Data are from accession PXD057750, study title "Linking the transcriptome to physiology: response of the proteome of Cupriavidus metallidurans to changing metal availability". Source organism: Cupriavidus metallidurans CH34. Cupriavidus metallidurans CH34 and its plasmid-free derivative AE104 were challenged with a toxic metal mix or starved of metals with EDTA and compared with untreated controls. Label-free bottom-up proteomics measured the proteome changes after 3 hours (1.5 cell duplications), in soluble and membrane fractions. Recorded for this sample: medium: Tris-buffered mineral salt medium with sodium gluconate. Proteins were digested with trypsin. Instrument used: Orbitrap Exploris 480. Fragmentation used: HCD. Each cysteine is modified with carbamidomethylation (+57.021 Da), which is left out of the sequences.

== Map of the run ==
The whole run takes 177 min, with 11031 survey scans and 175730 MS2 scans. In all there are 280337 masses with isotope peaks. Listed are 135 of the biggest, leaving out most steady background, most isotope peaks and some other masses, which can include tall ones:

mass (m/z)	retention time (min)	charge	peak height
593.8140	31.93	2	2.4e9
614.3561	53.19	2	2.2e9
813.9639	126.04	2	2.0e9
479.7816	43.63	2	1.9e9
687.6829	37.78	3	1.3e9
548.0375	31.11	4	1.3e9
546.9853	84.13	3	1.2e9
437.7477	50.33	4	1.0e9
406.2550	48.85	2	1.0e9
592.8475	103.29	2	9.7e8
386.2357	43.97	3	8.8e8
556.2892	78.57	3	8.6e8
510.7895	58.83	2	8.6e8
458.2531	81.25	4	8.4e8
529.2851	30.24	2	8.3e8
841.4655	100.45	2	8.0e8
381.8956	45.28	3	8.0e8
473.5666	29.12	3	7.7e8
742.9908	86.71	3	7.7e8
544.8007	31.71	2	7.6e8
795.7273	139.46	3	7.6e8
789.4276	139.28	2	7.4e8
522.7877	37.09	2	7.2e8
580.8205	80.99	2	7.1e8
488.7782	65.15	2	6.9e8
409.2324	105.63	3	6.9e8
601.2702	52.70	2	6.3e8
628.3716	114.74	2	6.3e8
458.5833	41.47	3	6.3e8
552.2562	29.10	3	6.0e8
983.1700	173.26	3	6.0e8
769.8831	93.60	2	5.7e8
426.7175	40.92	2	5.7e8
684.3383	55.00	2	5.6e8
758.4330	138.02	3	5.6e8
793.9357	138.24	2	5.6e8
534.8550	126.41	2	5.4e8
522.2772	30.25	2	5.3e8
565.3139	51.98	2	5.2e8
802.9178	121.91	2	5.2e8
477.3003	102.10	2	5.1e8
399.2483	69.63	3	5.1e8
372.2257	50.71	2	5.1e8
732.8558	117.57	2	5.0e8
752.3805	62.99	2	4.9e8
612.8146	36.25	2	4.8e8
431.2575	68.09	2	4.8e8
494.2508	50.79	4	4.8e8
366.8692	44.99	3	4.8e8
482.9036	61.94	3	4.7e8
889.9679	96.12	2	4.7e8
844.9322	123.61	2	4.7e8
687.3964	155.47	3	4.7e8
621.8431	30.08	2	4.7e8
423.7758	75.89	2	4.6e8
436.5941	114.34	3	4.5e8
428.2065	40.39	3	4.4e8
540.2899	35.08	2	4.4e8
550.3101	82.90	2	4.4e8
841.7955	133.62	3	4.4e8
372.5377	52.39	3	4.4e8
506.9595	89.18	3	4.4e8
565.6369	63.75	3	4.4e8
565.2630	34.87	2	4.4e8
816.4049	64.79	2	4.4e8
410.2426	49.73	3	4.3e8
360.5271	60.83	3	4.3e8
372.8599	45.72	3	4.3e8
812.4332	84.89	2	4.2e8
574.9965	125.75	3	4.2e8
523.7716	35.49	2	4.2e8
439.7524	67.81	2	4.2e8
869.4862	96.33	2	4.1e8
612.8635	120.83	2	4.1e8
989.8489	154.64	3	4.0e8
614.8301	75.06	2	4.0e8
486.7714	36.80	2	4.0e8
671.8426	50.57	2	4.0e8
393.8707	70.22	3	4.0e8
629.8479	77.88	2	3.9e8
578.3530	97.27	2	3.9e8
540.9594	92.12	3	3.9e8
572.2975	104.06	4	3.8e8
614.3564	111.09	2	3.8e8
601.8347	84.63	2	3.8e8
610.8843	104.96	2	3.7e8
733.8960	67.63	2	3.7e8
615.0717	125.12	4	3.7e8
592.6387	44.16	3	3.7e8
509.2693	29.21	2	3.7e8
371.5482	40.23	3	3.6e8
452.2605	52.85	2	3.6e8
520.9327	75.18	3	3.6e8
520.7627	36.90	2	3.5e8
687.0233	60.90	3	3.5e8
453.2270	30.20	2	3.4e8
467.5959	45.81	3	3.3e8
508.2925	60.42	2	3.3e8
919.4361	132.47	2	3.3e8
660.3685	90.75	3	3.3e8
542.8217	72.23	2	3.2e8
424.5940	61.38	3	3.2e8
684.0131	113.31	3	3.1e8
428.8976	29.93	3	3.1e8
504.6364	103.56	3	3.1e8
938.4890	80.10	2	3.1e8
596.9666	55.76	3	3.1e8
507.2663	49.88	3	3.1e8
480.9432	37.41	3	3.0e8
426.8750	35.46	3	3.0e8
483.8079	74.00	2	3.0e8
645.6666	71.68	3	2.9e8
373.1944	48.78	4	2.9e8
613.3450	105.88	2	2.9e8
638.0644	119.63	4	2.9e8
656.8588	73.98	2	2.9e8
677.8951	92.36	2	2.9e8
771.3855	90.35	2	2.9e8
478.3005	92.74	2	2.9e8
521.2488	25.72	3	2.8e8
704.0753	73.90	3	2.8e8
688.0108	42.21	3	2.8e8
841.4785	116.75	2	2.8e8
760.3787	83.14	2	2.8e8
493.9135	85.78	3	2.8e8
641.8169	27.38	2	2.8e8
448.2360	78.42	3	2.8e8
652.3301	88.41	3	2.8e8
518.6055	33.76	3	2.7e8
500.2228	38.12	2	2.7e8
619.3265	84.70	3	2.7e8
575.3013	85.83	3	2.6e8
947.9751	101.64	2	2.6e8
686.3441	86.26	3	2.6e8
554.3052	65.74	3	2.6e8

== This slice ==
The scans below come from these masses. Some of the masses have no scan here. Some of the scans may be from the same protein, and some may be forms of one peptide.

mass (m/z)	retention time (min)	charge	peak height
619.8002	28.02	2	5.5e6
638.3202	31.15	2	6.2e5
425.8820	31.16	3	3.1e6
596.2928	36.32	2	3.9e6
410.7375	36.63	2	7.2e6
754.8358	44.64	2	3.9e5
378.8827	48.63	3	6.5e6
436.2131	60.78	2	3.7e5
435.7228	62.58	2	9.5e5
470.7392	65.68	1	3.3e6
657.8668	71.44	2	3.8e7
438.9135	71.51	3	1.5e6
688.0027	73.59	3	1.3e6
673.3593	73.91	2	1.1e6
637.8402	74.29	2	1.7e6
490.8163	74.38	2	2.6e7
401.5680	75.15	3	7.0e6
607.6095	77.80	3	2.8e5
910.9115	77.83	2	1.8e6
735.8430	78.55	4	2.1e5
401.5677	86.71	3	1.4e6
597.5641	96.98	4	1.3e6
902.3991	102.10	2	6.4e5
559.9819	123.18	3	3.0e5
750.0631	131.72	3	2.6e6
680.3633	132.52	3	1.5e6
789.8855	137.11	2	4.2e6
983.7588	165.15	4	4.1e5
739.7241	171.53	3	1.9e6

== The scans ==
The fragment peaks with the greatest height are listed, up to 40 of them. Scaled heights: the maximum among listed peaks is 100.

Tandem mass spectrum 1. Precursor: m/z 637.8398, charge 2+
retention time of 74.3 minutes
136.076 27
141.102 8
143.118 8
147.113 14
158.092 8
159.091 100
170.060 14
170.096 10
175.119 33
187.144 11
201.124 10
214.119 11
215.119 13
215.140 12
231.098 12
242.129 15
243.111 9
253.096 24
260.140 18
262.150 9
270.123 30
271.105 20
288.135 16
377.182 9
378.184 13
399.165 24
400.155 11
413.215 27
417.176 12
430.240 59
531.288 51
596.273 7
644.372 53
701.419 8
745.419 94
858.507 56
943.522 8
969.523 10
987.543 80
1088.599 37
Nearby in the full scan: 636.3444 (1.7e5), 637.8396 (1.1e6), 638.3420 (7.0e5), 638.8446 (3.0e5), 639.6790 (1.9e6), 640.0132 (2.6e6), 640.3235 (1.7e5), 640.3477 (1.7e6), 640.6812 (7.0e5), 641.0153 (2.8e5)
Identified fragments: y1-NH3+ (158.092) | immonium W (159.091) | y1+ (175.119) | int(LT-CO) (187.144) | int(LT) (215.140) | int(TE) (231.098) | a2+ (260.140) | b2-H2O+ (270.123) | b2+ (288.135) | b3-H2O+ (399.165) | y4-NH3+ (413.215) | b3+ (417.176) | y4+ (430.240) | y5+ (531.288) | y6+ (644.372) | y7+ (745.419) | y8+ (858.507) | y9+ (987.543) | y10+ (1088.599)
Match: WTELTITPGTR, 99%
From: Transmembrane protein (Rmet_1074, Q1LPG6)

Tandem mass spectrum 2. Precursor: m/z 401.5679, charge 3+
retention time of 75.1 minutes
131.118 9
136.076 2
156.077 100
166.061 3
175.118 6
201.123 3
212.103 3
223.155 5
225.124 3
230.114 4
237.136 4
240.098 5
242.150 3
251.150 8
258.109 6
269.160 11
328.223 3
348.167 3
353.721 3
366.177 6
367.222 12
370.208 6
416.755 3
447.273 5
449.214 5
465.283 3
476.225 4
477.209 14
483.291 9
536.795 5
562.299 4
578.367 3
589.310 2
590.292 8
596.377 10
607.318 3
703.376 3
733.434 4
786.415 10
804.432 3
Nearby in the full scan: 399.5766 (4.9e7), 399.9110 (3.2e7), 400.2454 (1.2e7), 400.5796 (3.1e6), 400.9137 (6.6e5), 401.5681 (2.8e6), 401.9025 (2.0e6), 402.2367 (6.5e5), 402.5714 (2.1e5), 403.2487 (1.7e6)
Identified fragments: y1+ (175.118) | b5++ (242.150) | b4+ (370.208) | b5-H2O+ (465.283) | b5+ (483.291) | b6-H2O+ (578.367) | y5-H2O+ (589.310) | y5-NH3+ (590.292) | b6+ (596.377) | y5+ (607.318) | y6-NH3+ (703.376)
Match: GKPSLLDAFVR, 90%
From: Transmembrane protein (Rmet_1074, Q1LPG6)

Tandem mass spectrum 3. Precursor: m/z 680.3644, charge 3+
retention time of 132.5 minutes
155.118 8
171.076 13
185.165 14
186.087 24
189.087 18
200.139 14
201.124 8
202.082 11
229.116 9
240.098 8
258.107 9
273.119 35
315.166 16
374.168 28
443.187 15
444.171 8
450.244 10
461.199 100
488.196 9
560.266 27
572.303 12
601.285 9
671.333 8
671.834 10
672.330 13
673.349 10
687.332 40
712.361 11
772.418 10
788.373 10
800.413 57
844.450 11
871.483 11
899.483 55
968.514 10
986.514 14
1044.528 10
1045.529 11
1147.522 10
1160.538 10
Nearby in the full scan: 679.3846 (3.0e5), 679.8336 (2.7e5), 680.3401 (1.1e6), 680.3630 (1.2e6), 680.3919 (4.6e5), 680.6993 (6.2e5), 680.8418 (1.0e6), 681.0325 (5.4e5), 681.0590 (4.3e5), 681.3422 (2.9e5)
Identified fragments: b3-NH3+ (240.098) | y11++ (572.303) | b8+ (712.361) | y8+ (844.450) | y10+ (1044.528) | y10+ iso1 (1045.529)
Match: AQGEAAAILAVAEANAQAIEK, 60%
From: Protease, membrane anchored (ybbK, Q1LND8), if the peptide is right

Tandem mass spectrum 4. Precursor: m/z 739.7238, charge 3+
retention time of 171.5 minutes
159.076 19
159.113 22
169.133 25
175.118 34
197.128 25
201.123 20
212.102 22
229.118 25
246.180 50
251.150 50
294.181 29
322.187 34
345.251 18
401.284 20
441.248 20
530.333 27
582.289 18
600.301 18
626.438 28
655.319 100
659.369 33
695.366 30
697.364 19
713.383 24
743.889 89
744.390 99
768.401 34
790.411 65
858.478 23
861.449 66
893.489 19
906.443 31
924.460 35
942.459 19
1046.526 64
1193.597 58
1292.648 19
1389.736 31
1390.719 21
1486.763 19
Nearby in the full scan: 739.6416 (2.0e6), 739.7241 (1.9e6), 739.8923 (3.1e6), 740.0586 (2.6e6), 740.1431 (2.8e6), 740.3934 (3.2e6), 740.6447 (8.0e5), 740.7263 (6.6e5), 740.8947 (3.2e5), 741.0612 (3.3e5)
Identified fragments: b2+ (159.076) | int(PV-CO) (169.133) | y1+ (175.118) | int(PV) (197.128) | int(SL) (201.123) | b3-H2O+ (212.102) | int(PPV) (294.181) | y3+ (401.284) | int(PPVF) (441.248) | y4+ (530.333) | b7-H2O+ (600.301) | y5+ (659.369) | y12++ (695.366) | b8-H2O+ (713.383) | y13++ (743.889) | y13++ iso1 (744.390) | y6+ (790.411) | y7+ (861.449) | y9+ (1046.526) | y10+ (1193.597) | y11+ (1292.648) | y12+ (1389.736) | y13+ (1486.763)
Match: ASASSLTLPPVFGQAMEELLR, 99%
From: Uncharacterized protein (Rmet_1208, Q1LP32)

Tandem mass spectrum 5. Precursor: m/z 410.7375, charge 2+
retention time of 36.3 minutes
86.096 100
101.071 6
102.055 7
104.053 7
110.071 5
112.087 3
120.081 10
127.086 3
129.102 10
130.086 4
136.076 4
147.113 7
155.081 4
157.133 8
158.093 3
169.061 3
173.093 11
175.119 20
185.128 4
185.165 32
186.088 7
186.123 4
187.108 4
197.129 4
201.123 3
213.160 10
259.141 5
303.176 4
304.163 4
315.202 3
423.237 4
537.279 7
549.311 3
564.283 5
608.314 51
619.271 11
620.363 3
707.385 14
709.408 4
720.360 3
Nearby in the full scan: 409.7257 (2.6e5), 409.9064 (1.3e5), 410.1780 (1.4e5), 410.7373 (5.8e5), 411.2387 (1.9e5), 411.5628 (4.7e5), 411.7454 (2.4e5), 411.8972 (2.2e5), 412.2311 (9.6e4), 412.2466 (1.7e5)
Identified fragments: immonium L/I (86.096) | immonium R-NH3 (112.087) | immonium F (120.081) | y1-NH3+ (158.093) | y1+ (175.119) | a2+ (185.165) | int(AN) (186.088) | b2+ (213.160) | y2-NH3+ (259.141) | y3+ (423.237) | y4+ (537.279) | y5+ (608.314) | y6+ (707.385)
Match: IVANFTR, 90%
From: Transmembrane protein (Rmet_1074, Q1LPG6)

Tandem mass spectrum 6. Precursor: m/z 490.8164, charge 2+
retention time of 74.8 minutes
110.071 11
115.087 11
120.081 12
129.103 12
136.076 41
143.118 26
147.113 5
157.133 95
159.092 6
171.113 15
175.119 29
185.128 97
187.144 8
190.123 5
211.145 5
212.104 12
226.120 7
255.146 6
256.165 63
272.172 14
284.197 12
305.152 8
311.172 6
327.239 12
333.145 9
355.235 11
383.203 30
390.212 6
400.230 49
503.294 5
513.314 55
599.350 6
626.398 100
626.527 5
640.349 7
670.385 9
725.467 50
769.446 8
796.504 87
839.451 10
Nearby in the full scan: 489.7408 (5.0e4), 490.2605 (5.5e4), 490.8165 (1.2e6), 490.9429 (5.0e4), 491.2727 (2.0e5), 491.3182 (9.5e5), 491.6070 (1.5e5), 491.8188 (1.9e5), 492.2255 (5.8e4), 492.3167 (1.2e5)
Identified fragments: int(AV-CO) (143.118) | a2+ (157.133) | int(AV) (171.113) | y1+ (175.119) | b2+ (185.128) | int(LP) (211.145) | int(PQ) (226.120) | b3+ (256.165) | int(LAV) (284.197) | a4+ (327.239) | b4+ (355.235) | y3-NH3+ (383.203) | y3+ (400.230) | y4+ (513.314) | y5+ (626.398) | y6+ (725.467) | y7+ (796.504)
Match: ALAVILPQR, 98%
From: Extra-cytoplasmic solute receptor protein (bug, Q1LBK1)
Probable co-eluting peptide: AAYLTLAQHLSGAR/3 at m/z 491.27, with y4+ (390.212) | y5+ (503.294) | y6+ (640.349) | y8+ (839.451)

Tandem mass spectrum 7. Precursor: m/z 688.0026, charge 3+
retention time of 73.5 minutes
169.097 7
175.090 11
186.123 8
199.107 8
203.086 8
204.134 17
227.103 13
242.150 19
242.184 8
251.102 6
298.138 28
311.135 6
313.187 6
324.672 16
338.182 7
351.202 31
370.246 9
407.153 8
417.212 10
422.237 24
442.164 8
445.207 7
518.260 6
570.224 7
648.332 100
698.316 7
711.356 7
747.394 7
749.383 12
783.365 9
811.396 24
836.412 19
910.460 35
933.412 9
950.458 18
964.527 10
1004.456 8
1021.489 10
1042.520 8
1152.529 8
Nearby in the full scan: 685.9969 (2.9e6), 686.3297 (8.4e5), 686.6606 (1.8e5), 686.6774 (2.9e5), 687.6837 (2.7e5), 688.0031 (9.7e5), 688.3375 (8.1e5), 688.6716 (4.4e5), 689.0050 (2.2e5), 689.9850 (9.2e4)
Identified fragments: int(MA-CO) (175.090) | y2-H2O+ (186.123) | int(TP) (199.107) | int(MA) (203.086) | y2+ (204.134) | int(PE) (227.103) | b2+ (242.184) | int(PEA) (298.138) | b5++ (324.672) | y3+ (351.202) | b3+ (370.246) | int(QYD) (407.153) | y4+ (422.237) | int(PEAF) (445.207) | b5+ (648.332) | y7+ (749.383) | b6+ (811.396) | y8+ (836.412) | b7+ (910.460) | y9+ (950.458) | y10-NH3+ (1004.456) | y10+ (1021.489) | y11+ (1152.529)
Match: LKQYDYVMANSTPEAFGK, 99%
From: Extra-cytoplasmic solute receptor protein (bug, Q1LBK1)

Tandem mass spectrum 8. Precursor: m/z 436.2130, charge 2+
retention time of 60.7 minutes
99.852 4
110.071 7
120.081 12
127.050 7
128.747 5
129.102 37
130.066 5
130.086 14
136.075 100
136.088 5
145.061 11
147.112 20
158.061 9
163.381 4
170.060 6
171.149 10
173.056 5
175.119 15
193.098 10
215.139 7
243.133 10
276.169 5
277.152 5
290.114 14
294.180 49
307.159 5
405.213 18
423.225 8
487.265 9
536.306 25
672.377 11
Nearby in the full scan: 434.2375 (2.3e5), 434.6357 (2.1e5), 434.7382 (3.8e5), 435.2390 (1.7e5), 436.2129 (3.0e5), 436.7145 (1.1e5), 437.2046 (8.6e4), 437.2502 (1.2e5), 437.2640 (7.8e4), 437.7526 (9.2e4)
Identified fragments: immonium F (120.081) | y1-H2O+ (129.102) | y1-NH3+ (130.086) | immonium Y (136.075) | a2+ (145.061) | y1+ (147.112) | b2+ (173.056) | int(LE-CO) (215.139) | int(LE) (243.133) | y2-H2O+ (276.169) | y2-NH3+ (277.152) | y2+ (294.180) | y3-H2O+ (405.213) | y3+ (423.225) | y4+ (536.306)
Match: DGYLEFK, 90%
From: Transmembrane protein (Rmet_1074, Q1LPG6)

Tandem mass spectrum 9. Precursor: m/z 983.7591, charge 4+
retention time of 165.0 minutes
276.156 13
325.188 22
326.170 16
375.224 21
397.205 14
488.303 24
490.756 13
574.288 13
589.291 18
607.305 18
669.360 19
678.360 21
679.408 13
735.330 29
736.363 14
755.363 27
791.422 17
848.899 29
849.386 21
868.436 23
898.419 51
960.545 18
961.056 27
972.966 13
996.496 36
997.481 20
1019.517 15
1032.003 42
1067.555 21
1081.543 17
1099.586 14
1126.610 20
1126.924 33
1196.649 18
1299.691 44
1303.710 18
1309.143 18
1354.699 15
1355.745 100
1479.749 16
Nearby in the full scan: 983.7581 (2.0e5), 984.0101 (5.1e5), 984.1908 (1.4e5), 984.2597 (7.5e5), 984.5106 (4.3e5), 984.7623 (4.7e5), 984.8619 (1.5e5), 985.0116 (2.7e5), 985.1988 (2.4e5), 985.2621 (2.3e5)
Identified fragments: -
Match: unassigned

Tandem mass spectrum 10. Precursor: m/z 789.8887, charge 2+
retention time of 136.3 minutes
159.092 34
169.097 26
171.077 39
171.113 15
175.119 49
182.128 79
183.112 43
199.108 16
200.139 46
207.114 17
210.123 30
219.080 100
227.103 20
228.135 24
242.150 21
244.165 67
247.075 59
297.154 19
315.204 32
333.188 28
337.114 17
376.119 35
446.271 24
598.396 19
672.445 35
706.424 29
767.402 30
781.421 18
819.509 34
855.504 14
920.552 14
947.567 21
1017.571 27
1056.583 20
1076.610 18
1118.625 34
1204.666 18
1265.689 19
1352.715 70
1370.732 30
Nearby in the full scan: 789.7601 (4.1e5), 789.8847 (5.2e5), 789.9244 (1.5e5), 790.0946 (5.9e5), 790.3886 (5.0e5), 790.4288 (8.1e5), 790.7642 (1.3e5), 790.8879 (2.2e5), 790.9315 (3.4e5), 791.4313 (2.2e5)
Identified fragments: immonium W (159.092) | a2+ (219.080) | int(AGL) (242.150) | y2+ (244.165) | b2+ (247.075) | y3+ (315.204) | b3+ (376.119) | y6+ (598.396) | y8+ (855.504) | y10+ (1056.583)
Match: DMEFNSWAGLLAPK, 90%
From: Extra-cytoplasmic solute receptor protein (bug, Q1LBK1)

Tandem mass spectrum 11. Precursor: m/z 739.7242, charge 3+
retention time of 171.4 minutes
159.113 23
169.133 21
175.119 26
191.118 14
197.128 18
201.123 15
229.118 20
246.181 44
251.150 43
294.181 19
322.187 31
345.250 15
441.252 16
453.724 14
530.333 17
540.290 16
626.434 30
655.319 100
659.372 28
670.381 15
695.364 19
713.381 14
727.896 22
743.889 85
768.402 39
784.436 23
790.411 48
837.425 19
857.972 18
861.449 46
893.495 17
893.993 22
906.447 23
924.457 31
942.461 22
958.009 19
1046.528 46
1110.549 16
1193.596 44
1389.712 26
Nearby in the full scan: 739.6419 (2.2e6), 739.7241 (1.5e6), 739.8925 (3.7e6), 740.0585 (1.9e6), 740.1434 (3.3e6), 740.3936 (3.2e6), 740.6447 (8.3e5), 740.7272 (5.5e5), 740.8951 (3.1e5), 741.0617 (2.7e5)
Same precursor as scan 4 and at about the same time. The peaks in common include scan 4's y5+, y6+, y7+, y9+, y10+, y12+, y12++ and y13++.
Identified fragments: y1+ (175.119) | int(PPV) (294.181) | int(PPVF) (441.252) | y4+ (530.333) | y5+ (659.372) | y12++ (695.364) | b8-H2O+ (713.381) | y13++ (743.889) | y6+ (790.411) | y7+ (861.449) | y9+ (1046.528) | y10+ (1193.596) | y12+ (1389.712)
Match: ASASSLTLPPVFGQAMEELLR, 90%
From: Uncharacterized protein (Rmet_1208, Q1LP32)

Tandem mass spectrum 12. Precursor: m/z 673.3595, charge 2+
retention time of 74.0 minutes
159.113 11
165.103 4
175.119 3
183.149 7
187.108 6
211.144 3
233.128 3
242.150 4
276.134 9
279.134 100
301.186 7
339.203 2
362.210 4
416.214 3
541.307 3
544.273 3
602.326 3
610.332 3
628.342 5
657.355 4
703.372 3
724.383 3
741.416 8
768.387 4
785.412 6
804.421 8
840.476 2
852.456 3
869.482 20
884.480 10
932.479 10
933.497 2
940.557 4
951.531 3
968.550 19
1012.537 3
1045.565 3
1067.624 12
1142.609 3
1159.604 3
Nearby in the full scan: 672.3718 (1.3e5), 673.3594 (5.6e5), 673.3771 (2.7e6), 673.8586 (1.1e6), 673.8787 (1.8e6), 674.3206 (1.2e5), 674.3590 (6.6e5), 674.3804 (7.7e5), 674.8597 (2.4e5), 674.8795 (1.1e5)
Identified fragments: a2+ (159.113) | b2+ (187.108) | y3+ (301.186) | y4+ (416.214) | y5+ (544.273) | y6+ (657.355) | y7-NH3+ (768.387) | y7+ (785.412) | y8+ (884.480) | y9+ (1012.537) | y10+ (1159.604)
Match: SVFQVQLQDGPK, 99%
From: Transmembrane protein (Rmet_1074, Q1LPG6)

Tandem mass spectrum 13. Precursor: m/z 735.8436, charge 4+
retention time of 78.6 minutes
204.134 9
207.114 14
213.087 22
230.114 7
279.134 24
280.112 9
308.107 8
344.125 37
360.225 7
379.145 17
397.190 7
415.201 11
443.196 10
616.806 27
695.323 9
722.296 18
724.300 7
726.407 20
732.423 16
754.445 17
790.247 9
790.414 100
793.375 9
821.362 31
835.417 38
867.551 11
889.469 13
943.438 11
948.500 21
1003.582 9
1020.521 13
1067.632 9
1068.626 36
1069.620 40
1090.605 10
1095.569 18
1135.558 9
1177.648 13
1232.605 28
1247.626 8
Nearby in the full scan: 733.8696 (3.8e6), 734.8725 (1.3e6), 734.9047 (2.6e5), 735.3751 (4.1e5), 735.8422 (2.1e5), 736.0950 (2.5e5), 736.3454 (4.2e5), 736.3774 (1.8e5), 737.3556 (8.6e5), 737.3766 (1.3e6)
Identified fragments: b6+ (722.296) | y6+ (732.423) | b7+ (821.362) | y9+ (1003.582) | y10+ (1090.605) | y11+ (1177.648)
Match: RMEM[Oxidation]SAVFAQDSCSFSSTAVTDQLKK, 30%; alternatively RM[Oxidation]EMSAVFAQDSCSFSSTAVTDQLKK, 25%
Same sequence; the site is what is uncertain.
From: Uncharacterized protein (Rmet_1208, Q1LP32), if the peptide is right

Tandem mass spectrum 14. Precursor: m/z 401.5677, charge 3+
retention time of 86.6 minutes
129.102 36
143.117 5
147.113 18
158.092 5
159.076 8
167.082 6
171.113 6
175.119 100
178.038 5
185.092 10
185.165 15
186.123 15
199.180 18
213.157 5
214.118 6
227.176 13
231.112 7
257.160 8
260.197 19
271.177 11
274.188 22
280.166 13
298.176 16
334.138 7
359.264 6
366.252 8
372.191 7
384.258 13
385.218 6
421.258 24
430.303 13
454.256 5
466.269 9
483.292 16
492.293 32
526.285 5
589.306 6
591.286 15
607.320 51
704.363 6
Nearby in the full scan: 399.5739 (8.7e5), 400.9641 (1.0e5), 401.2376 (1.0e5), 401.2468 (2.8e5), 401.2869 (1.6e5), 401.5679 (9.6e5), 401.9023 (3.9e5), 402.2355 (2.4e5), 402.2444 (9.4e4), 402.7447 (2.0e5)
The same precursor as scan 2, but 12 min later. Shared peaks include scan 2's b5+, y1+ and y5+.
Identified fragments: y1-NH3+ (158.092) | int(PS-H2O) (167.082) | y1+ (175.119) | int(PS) (185.092) | b2+ (186.123) | int(LL-CO) (199.180) | int(LL) (227.176) | y2-NH3+ (257.160) | y2+ (274.188) | int(PSL-H2O) (280.166) | int(PSL) (298.176) | int(DAF) (334.138) | y3+ (421.258) | b5-NH3+ (466.269) | b5+ (483.292) | y4+ (492.293) | int(PSLLD) (526.285) | y5-H2O+ (589.306) | y5+ (607.320)
Match: GKPSLLDAFVR, 99%
From: Transmembrane protein (Rmet_1074, Q1LPG6)

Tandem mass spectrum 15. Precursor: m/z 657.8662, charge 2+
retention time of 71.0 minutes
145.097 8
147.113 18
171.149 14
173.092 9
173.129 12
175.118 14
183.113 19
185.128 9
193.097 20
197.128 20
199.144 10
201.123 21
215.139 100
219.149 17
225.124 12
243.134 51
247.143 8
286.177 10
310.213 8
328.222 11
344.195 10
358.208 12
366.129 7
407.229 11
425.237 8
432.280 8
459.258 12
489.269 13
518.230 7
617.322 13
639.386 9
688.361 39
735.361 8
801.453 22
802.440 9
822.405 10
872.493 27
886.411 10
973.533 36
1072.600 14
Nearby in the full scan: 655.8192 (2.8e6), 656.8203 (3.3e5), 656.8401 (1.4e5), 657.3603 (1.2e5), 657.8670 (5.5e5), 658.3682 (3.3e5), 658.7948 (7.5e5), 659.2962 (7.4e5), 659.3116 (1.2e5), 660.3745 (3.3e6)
Identified fragments: int(TA-CO) (145.097) | y1+ (147.113) | int(TA) (173.092) | int(VT-CO) (173.129) | int(VT-H2O) (183.113) | int(AL) (185.128) | int(VT) (201.123) | a2+ (215.139) | b2-H2O+ (225.124) | b2+ (243.134) | int(TAL) (286.177) | b4-H2O+ (425.237) | y4+ (489.269) | y5+ (617.322) | y6+ (688.361) | y7+ (801.453) | y8+ (872.493) | y9+ (973.533) | y10+ (1072.600)
Match: EIVTALAQNVEK, 99%
From: Extra-cytoplasmic solute receptor protein (bug, Q1LBK1)

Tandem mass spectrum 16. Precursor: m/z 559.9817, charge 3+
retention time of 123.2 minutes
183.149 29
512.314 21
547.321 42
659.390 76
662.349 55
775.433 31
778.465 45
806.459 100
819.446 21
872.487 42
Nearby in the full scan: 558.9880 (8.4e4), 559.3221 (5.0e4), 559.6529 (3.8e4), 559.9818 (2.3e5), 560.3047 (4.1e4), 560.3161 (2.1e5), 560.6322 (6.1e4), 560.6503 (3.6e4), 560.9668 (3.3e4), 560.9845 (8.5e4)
Identified fragments: y5+ (547.321) | b5+ (659.390) | y6+ (662.349) | y7+ (775.433) | a6+ (778.465) | b6+ (806.459) | y8+ (872.487)
Match: LRELFFPLDTTLGR, 90%
From: Transmembrane protein (Rmet_1074, Q1LPG6)

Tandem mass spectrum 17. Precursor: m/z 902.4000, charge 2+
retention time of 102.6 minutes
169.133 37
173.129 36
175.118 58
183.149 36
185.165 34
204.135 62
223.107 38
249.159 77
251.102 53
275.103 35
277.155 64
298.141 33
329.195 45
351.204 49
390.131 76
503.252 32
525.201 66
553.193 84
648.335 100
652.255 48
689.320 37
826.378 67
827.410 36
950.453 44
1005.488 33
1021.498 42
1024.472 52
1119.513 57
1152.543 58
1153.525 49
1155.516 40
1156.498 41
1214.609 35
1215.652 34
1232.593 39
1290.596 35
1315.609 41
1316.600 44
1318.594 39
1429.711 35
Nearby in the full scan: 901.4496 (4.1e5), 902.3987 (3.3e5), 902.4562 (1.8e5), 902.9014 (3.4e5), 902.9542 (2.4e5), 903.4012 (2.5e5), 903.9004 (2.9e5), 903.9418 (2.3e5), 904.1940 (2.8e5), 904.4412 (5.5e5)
Relative to scan 7, this peptide measures about 258.20 Da lighter. Shared peaks include scan 7's y2+, y3+, y9+, y10+ and y11+. Shifted by that mass: that scan's b5+ to 390.131 (b3+ here), b6+ to 553.193 (b4+ here), b7+ to 652.255 (b5+ here).
Identified fragments: y2+ (204.135) | b2+ (275.103) | int(PEA) (298.141) | y3+ (351.204) | b3+ (390.131) | a4+ (525.201) | b4+ (553.193) | y6+ (648.335) | b5+ (652.255) | y9+ (950.453) | y10+ (1021.498) | y11+ (1152.543)
Match: [Gln->pyro-Glu]-QYDYVMANSTPEAFGK, 99%
From: Extra-cytoplasmic solute receptor protein (bug, Q1LBK1)

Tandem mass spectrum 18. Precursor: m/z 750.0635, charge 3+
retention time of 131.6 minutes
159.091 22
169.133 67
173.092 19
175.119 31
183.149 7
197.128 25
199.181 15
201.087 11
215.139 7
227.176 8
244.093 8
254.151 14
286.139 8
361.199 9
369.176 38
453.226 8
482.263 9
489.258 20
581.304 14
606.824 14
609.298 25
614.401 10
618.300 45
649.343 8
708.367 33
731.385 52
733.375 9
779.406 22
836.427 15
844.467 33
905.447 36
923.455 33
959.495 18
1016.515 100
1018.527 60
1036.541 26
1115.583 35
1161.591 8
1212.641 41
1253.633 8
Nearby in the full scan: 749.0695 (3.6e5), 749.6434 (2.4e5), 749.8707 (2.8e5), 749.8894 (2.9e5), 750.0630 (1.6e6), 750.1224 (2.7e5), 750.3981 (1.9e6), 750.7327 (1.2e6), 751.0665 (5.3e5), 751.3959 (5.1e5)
Identified fragments: immonium W (159.091) | int(PV-CO) (169.133) | b2+ (173.092) | y1+ (175.119) | int(PV) (197.128) | int(LI-CO) (199.181) | int(LI) (227.176) | int(PVG) (254.151) | int(GDL) (286.139) | y2+ (361.199) | int(PVGD) (369.176) | b10-H2O++ (453.226) | int(PVGDL) (482.263) | y3+ (489.258) | a6+ (581.304) | y10++ (606.824) | b6+ (609.298) | y4+ (618.300) | b7+ (708.367) | y5+ (731.385) | b8+ (779.406) | b9+ (836.427) | y6+ (844.467) | b10-H2O+ (905.447) | b10+ (923.455) | y7+ (959.495) | y8+ (1016.515) | b11-H2O+ (1018.527) | b11+ (1036.541) | y9+ (1115.583) | y10+ (1212.641)
Match: TALDAHVAGSLPVGDLIEQWR, 99%
From: Uncharacterized protein (Rmet_1208, Q1LP32)

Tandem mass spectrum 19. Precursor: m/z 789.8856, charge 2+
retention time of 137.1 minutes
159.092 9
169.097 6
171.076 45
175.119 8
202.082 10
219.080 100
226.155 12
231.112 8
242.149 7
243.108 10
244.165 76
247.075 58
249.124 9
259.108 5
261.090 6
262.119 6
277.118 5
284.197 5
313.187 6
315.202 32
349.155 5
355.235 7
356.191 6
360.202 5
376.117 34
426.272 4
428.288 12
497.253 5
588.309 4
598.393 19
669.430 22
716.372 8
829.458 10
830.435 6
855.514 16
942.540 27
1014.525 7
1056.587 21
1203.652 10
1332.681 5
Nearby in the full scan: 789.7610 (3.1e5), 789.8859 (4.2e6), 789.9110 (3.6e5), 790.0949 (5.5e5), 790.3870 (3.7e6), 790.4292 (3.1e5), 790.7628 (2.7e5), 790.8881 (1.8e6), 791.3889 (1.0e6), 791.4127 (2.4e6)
Same precursor as scan 10. Recurring here: that scan's b2+, b3+, y2+, y3+, y6+, y8+ and y10+.
Identified fragments: immonium W (159.092) | int(AP) (169.097) | int(NS) (202.082) | a2+ (219.080) | y2-H2O+ (226.155) | int(AGL) (242.149) | y2+ (244.165) | b2+ (247.075) | int(EF-CO) (249.124) | int(EF-H2O) (259.108) | int(ME) (261.090) | int(FN) (262.119) | int(EF) (277.118) | int(GLL) (284.197) | y3+ (315.202) | int(AGLL) (355.235) | b3+ (376.117) | y4+ (428.288) | y6+ (598.393) | y7+ (669.430) | y8+ (855.514) | y9+ (942.540) | y10+ (1056.587) | y11+ (1203.652)
Match: DMEFNSWAGLLAPK, 99%
From: Extra-cytoplasmic solute receptor protein (bug, Q1LBK1)
Probable co-eluting peptide: NQILNLTTDNANILLQIDNAR/3 at m/z 789.76, with y1+ (175.119) | b2+ (243.108) | b3+ (356.191) | y3+ (360.202) | y5+ (588.309) | y6+ (716.372) | y7+ (829.458)

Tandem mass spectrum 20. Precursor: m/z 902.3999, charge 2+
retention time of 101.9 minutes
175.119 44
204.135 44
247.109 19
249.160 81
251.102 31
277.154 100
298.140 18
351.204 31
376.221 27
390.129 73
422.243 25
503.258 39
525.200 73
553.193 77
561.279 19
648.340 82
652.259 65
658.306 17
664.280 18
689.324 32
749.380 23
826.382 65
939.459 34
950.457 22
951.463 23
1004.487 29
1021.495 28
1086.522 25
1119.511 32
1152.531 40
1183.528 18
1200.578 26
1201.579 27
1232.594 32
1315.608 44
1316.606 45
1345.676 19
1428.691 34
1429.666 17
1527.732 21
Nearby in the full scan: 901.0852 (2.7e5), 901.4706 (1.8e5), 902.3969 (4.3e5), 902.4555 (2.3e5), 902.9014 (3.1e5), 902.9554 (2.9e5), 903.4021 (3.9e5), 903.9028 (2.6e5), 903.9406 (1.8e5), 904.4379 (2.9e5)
Same precursor as scan 17. Recurring here: that scan's b4+, b5+, y2+, y3+, y6+, y9+, y10+ and y11+.
Identified fragments: y2+ (204.135) | a2+ (247.109) | int(PEA) (298.140) | y3+ (351.204) | b3+ (390.129) | y4+ (422.243) | a4+ (525.200) | b4+ (553.193) | y6+ (648.340) | b5+ (652.259) | y7+ (749.380) | y9+ (950.457) | y9+ iso1 (951.463) | y10+ (1021.495) | y11+ (1152.531)
Match: [Gln->pyro-Glu]-QYDYVMANSTPEAFGK, 99%
From: Extra-cytoplasmic solute receptor protein (bug, Q1LBK1)

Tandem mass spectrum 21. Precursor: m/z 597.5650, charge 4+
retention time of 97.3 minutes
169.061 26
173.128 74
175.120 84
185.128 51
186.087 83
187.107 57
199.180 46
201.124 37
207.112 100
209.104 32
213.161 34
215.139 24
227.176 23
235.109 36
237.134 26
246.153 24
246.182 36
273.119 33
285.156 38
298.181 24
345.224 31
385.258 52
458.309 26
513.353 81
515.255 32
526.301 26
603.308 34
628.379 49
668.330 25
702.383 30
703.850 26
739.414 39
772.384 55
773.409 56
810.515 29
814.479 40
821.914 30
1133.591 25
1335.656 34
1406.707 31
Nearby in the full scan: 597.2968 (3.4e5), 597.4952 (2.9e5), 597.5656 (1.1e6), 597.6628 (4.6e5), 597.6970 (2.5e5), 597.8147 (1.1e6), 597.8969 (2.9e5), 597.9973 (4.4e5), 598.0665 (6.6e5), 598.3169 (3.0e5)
Identified fragments: y1+ (175.120) | int(GQ) (186.087) | int(SV) (187.107) | int(LL-CO) (199.180) | a2+ (207.112) | int(HA) (209.104) | int(VL) (213.161) | int(LL) (227.176) | b2+ (235.109) | int(VH) (237.134) | int(SGQ) (273.119) | int(GQV) (285.156) | y3+ (385.258) | y4+ (513.353) | y14+++ (515.255) | y5+ (628.379) | y12++ (668.330) | y13++ (703.850) | y14++ (772.384) | y7+ (814.479) | y15++ (821.914) | y10+ (1133.591) | y12+ (1335.656) | y13+ (1406.707)
Match: FSGQVLLVHASDN[Deamidated]GFSVDKPLR, 95%
From: Transmembrane protein (Rmet_1074, Q1LPG6)

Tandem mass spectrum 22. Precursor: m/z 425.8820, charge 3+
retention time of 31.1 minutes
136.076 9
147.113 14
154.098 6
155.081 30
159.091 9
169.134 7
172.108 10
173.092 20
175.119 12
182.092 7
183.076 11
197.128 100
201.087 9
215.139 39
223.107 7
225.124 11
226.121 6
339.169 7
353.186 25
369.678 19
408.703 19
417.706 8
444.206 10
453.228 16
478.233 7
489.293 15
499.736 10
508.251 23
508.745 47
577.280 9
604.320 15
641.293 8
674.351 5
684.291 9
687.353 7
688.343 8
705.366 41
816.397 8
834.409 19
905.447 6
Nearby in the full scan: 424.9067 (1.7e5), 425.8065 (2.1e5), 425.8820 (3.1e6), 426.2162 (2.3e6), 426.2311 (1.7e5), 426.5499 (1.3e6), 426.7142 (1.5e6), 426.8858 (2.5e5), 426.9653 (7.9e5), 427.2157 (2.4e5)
Identified fragments: y1+ (147.113) | immonium W (159.091) | int(AE-CO) (173.092) | int(AE-H2O) (183.076) | int(AE) (201.087) | a2+ (215.139) | b2-H2O+ (225.124) | y5++ (353.186) | y6-H2O++ (408.703) | y6++ (417.706) | y7++ (453.228) | y3+ (489.293) | y8-H2O++ (508.251) | y8-NH3++ (508.745) | y4+ (604.320) | y5-H2O+ (687.353) | y5-NH3+ (688.343) | y5+ (705.366) | y6-H2O+ (816.397) | y6+ (834.409) | y7+ (905.447)
Match: EIQAETDRWK, 99%
From: Extra-cytoplasmic solute receptor protein (bug, Q1LBK1)

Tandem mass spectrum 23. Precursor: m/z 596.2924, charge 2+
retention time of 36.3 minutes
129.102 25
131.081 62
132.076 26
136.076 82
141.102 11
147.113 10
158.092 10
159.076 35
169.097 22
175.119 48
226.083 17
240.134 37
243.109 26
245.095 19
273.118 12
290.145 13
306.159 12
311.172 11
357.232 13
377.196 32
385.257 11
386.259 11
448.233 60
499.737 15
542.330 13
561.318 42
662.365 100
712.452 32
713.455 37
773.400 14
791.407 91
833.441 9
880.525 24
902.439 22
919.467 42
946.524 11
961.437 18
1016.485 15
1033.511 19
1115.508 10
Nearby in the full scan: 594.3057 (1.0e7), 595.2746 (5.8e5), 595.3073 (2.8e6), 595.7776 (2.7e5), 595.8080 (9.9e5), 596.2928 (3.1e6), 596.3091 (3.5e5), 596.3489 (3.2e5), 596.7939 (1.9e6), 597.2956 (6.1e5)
Identified fragments: a2+ (131.081) | y1-NH3+ (158.092) | b2+ (159.076) | y1+ (175.119) | int(NQ) (243.109) | b3+ (273.118) | y2+ (306.159) | y3+ (377.196) | y4+ (448.233) | y5+ (561.318) | y6+ (662.365) | y7-H2O+ (773.400) | y7+ (791.407) | y8-NH3+ (902.439) | y8+ (919.467) | y9-NH3+ (1016.485) | y9+ (1033.511)
Match: SANQETLAAMR, 99%
From: Uncharacterized protein (Rmet_1208, Q1LP32)

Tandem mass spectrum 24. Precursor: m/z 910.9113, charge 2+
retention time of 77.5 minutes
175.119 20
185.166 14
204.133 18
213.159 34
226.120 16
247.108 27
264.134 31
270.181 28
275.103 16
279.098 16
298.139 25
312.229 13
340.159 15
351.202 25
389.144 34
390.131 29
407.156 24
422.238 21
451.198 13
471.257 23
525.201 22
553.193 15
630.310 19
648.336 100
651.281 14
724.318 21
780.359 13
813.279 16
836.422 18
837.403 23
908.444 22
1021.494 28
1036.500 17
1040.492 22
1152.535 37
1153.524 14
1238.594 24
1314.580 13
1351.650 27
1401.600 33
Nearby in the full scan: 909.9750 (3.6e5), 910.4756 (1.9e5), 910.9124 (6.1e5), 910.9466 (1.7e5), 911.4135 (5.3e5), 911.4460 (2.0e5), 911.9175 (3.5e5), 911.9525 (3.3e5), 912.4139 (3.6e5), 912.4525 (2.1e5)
Relative to scan 17, the neutral mass is about 17.02 Da heavier. Recurring here: that scan's y2+, y3+, y6+, y10+ and y11+. Moved by the same mass: that scan's b3+ to 407.156.
Identified fragments: y2+ (204.133) | a2+ (264.134) | b2-NH3+ (275.103) | int(YD) (279.098) | int(PEA) (298.139) | y3+ (351.202) | b3-H2O+ (389.144) | b3-NH3+ (390.131) | b3+ (407.156) | y4+ (422.238) | b4-NH3+ (553.193) | y6+ (648.336) | b5-H2O+ (651.281) | y8+ (836.422) | y10+ (1021.494) | y11+ (1152.535)
Match: QYDYVMANSTPEAFGK, 99%
From: Extra-cytoplasmic solute receptor protein (bug, Q1LBK1)

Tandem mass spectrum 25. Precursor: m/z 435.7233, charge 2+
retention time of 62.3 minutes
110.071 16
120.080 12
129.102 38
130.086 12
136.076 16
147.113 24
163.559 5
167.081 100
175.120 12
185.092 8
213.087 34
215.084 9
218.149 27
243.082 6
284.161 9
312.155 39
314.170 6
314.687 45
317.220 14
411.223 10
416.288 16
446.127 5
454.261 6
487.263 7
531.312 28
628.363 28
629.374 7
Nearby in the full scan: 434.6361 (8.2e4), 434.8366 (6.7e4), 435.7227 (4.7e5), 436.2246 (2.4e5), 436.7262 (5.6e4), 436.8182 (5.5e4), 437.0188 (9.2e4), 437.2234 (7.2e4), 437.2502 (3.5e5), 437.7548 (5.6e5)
Identified fragments: y1-H2O+ (129.102) | y1-NH3+ (130.086) | y1+ (147.113) | a2+ (215.084) | y2+ (218.149) | b2+ (243.082) | int(PDV) (312.155) | int(DVV) (314.170) | y6++ (314.687) | y3+ (317.220) | int(PDVV) (411.223) | y4+ (416.288) | y5+ (531.312) | y6+ (628.363)
Match: [Gln->pyro-Glu]-QMPDVVAK, 99%
From: Extra-cytoplasmic solute receptor protein (bug, Q1LBK1)

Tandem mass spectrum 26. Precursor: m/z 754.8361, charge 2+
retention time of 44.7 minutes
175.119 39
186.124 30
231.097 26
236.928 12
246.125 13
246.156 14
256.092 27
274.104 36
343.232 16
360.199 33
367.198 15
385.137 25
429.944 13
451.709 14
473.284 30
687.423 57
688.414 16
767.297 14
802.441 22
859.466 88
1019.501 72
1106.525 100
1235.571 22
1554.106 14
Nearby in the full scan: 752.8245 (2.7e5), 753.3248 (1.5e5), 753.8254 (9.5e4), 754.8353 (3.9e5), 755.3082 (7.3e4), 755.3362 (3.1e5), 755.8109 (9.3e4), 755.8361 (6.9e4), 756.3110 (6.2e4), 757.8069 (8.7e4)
Identified fragments: y1+ (175.119) | int(TE) (231.097) | y2+ (246.156) | b3-H2O+ (256.092) | b3+ (274.104) | y3+ (360.199) | b4-H2O+ (385.137) | y4+ (473.284) | y6+ (687.423) | y7+ (802.441) | y8+ (859.466) | y9+ (1019.501) | y10+ (1106.525) | y11+ (1235.571)
Match: GDTESCGDTLLNAR, 99%
From: Transmembrane protein (Rmet_1074, Q1LPG6)

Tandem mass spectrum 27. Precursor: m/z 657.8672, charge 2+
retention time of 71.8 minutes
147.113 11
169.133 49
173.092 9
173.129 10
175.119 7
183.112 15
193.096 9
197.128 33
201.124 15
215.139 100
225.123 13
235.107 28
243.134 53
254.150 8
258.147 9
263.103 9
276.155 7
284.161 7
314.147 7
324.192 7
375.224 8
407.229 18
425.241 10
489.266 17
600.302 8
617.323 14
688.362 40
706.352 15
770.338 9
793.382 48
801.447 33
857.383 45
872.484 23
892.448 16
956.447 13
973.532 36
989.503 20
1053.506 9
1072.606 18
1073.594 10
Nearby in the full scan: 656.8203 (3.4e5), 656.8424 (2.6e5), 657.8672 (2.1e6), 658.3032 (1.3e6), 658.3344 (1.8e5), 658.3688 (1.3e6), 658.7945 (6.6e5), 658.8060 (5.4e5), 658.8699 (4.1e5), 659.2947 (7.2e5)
Same precursor as scan 15. Shared peaks include that scan's y1+, y4+, y5+, y6+, y7+, y8+, y9+ and y10+.
Identified fragments: y1+ (147.113) | int(TA) (173.092) | int(VT-CO) (173.129) | int(VT-H2O) (183.112) | int(VT) (201.124) | a2+ (215.139) | b2-H2O+ (225.123) | b2+ (243.134) | y2-H2O+ (258.147) | y2+ (276.155) | int(AQN) (314.147) | b3-H2O+ (324.192) | y3+ (375.224) | b4-H2O+ (425.241) | y4+ (489.266) | y5-NH3+ (600.302) | y5+ (617.323) | y6+ (688.362) | y7+ (801.447) | y8+ (872.484) | y9+ (973.532) | y10+ (1072.606)
Match: EIVTALAQNVEK, 99%
From: Extra-cytoplasmic solute receptor protein (bug, Q1LBK1)

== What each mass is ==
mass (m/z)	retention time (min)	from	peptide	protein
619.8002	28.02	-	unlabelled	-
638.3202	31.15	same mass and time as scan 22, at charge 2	EIQAETDRWK	bug
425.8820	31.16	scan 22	EIQAETDRWK	bug
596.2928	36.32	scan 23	SANQETLAAMR	Uncharacterized protein (Q1LP32)
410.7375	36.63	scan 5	IVANFTR	Transmembrane protein (Q1LPG6)
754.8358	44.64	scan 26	GDTESCGDTLLNAR	Transmembrane protein (Q1LPG6)
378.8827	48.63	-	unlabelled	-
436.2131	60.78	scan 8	DGYLEFK	Transmembrane protein (Q1LPG6)
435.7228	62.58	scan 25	[Gln->pyro-Glu]-QMPDVVAK	bug
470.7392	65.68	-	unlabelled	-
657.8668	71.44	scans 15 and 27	EIVTALAQNVEK	bug
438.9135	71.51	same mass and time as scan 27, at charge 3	EIVTALAQNVEK	bug
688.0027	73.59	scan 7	LKQYDYVMANSTPEAFGK	bug
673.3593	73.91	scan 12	SVFQVQLQDGPK	Transmembrane protein (Q1LPG6)
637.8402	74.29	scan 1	WTELTITPGTR	Transmembrane protein (Q1LPG6)
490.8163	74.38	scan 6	ALAVILPQR	bug
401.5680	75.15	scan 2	GKPSLLDAFVR	Transmembrane protein (Q1LPG6)
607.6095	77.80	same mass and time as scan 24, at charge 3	QYDYVMANSTPEAFGK	bug
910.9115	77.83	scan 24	QYDYVMANSTPEAFGK	bug
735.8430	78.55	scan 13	RMEM[Oxidation]SAVFAQDSCSFSSTAVTDQLKK (only a guess)	Uncharacterized protein (Q1LP32), if the peptide is right
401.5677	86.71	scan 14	GKPSLLDAFVR	Transmembrane protein (Q1LPG6)
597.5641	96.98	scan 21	FSGQVLLVHASDN[Deamidated]GFSVDKPLR	Transmembrane protein (Q1LPG6)
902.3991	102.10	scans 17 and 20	[Gln->pyro-Glu]-QYDYVMANSTPEAFGK	bug
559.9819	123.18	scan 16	LRELFFPLDTTLGR	Transmembrane protein (Q1LPG6)
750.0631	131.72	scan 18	TALDAHVAGSLPVGDLIEQWR	Uncharacterized protein (Q1LP32)
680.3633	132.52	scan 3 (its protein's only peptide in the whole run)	AQGEAAAILAVAEANAQAIEK (uncertain)	ybbK, if the peptide is right (rests on one peptide)
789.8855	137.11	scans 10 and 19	DMEFNSWAGLLAPK	bug
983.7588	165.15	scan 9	unlabelled	-
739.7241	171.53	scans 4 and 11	ASASSLTLPPVFGQAMEELLR	Uncharacterized protein (Q1LP32)

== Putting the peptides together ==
- Scans 1, 2, 5, 8, 12, 14, 16, 21 and 26: 8 peptides of Transmembrane protein (Rmet_1074, Q1LPG6). These scans cover residues 89-102, 142-155, 251-261, 266-272, 282-303, 309-315 and 326-348 of its 350 residues.
- Scans 4, 11, 18 and 23: 3 peptides of Uncharacterized protein (Rmet_1208, Q1LP32). These scans cover residues 2-54 of its 88 residues. Scan 13 may belong here too.
- Scans 6, 7, 10, 15, 17, 19, 20, 22, 24, 25 and 27: 7 peptides of Extra-cytoplasmic solute receptor protein (bug, Q1LBK1). These scans cover residues 225-233, 250-263, 268-279 and 282-317 of its 329 residues.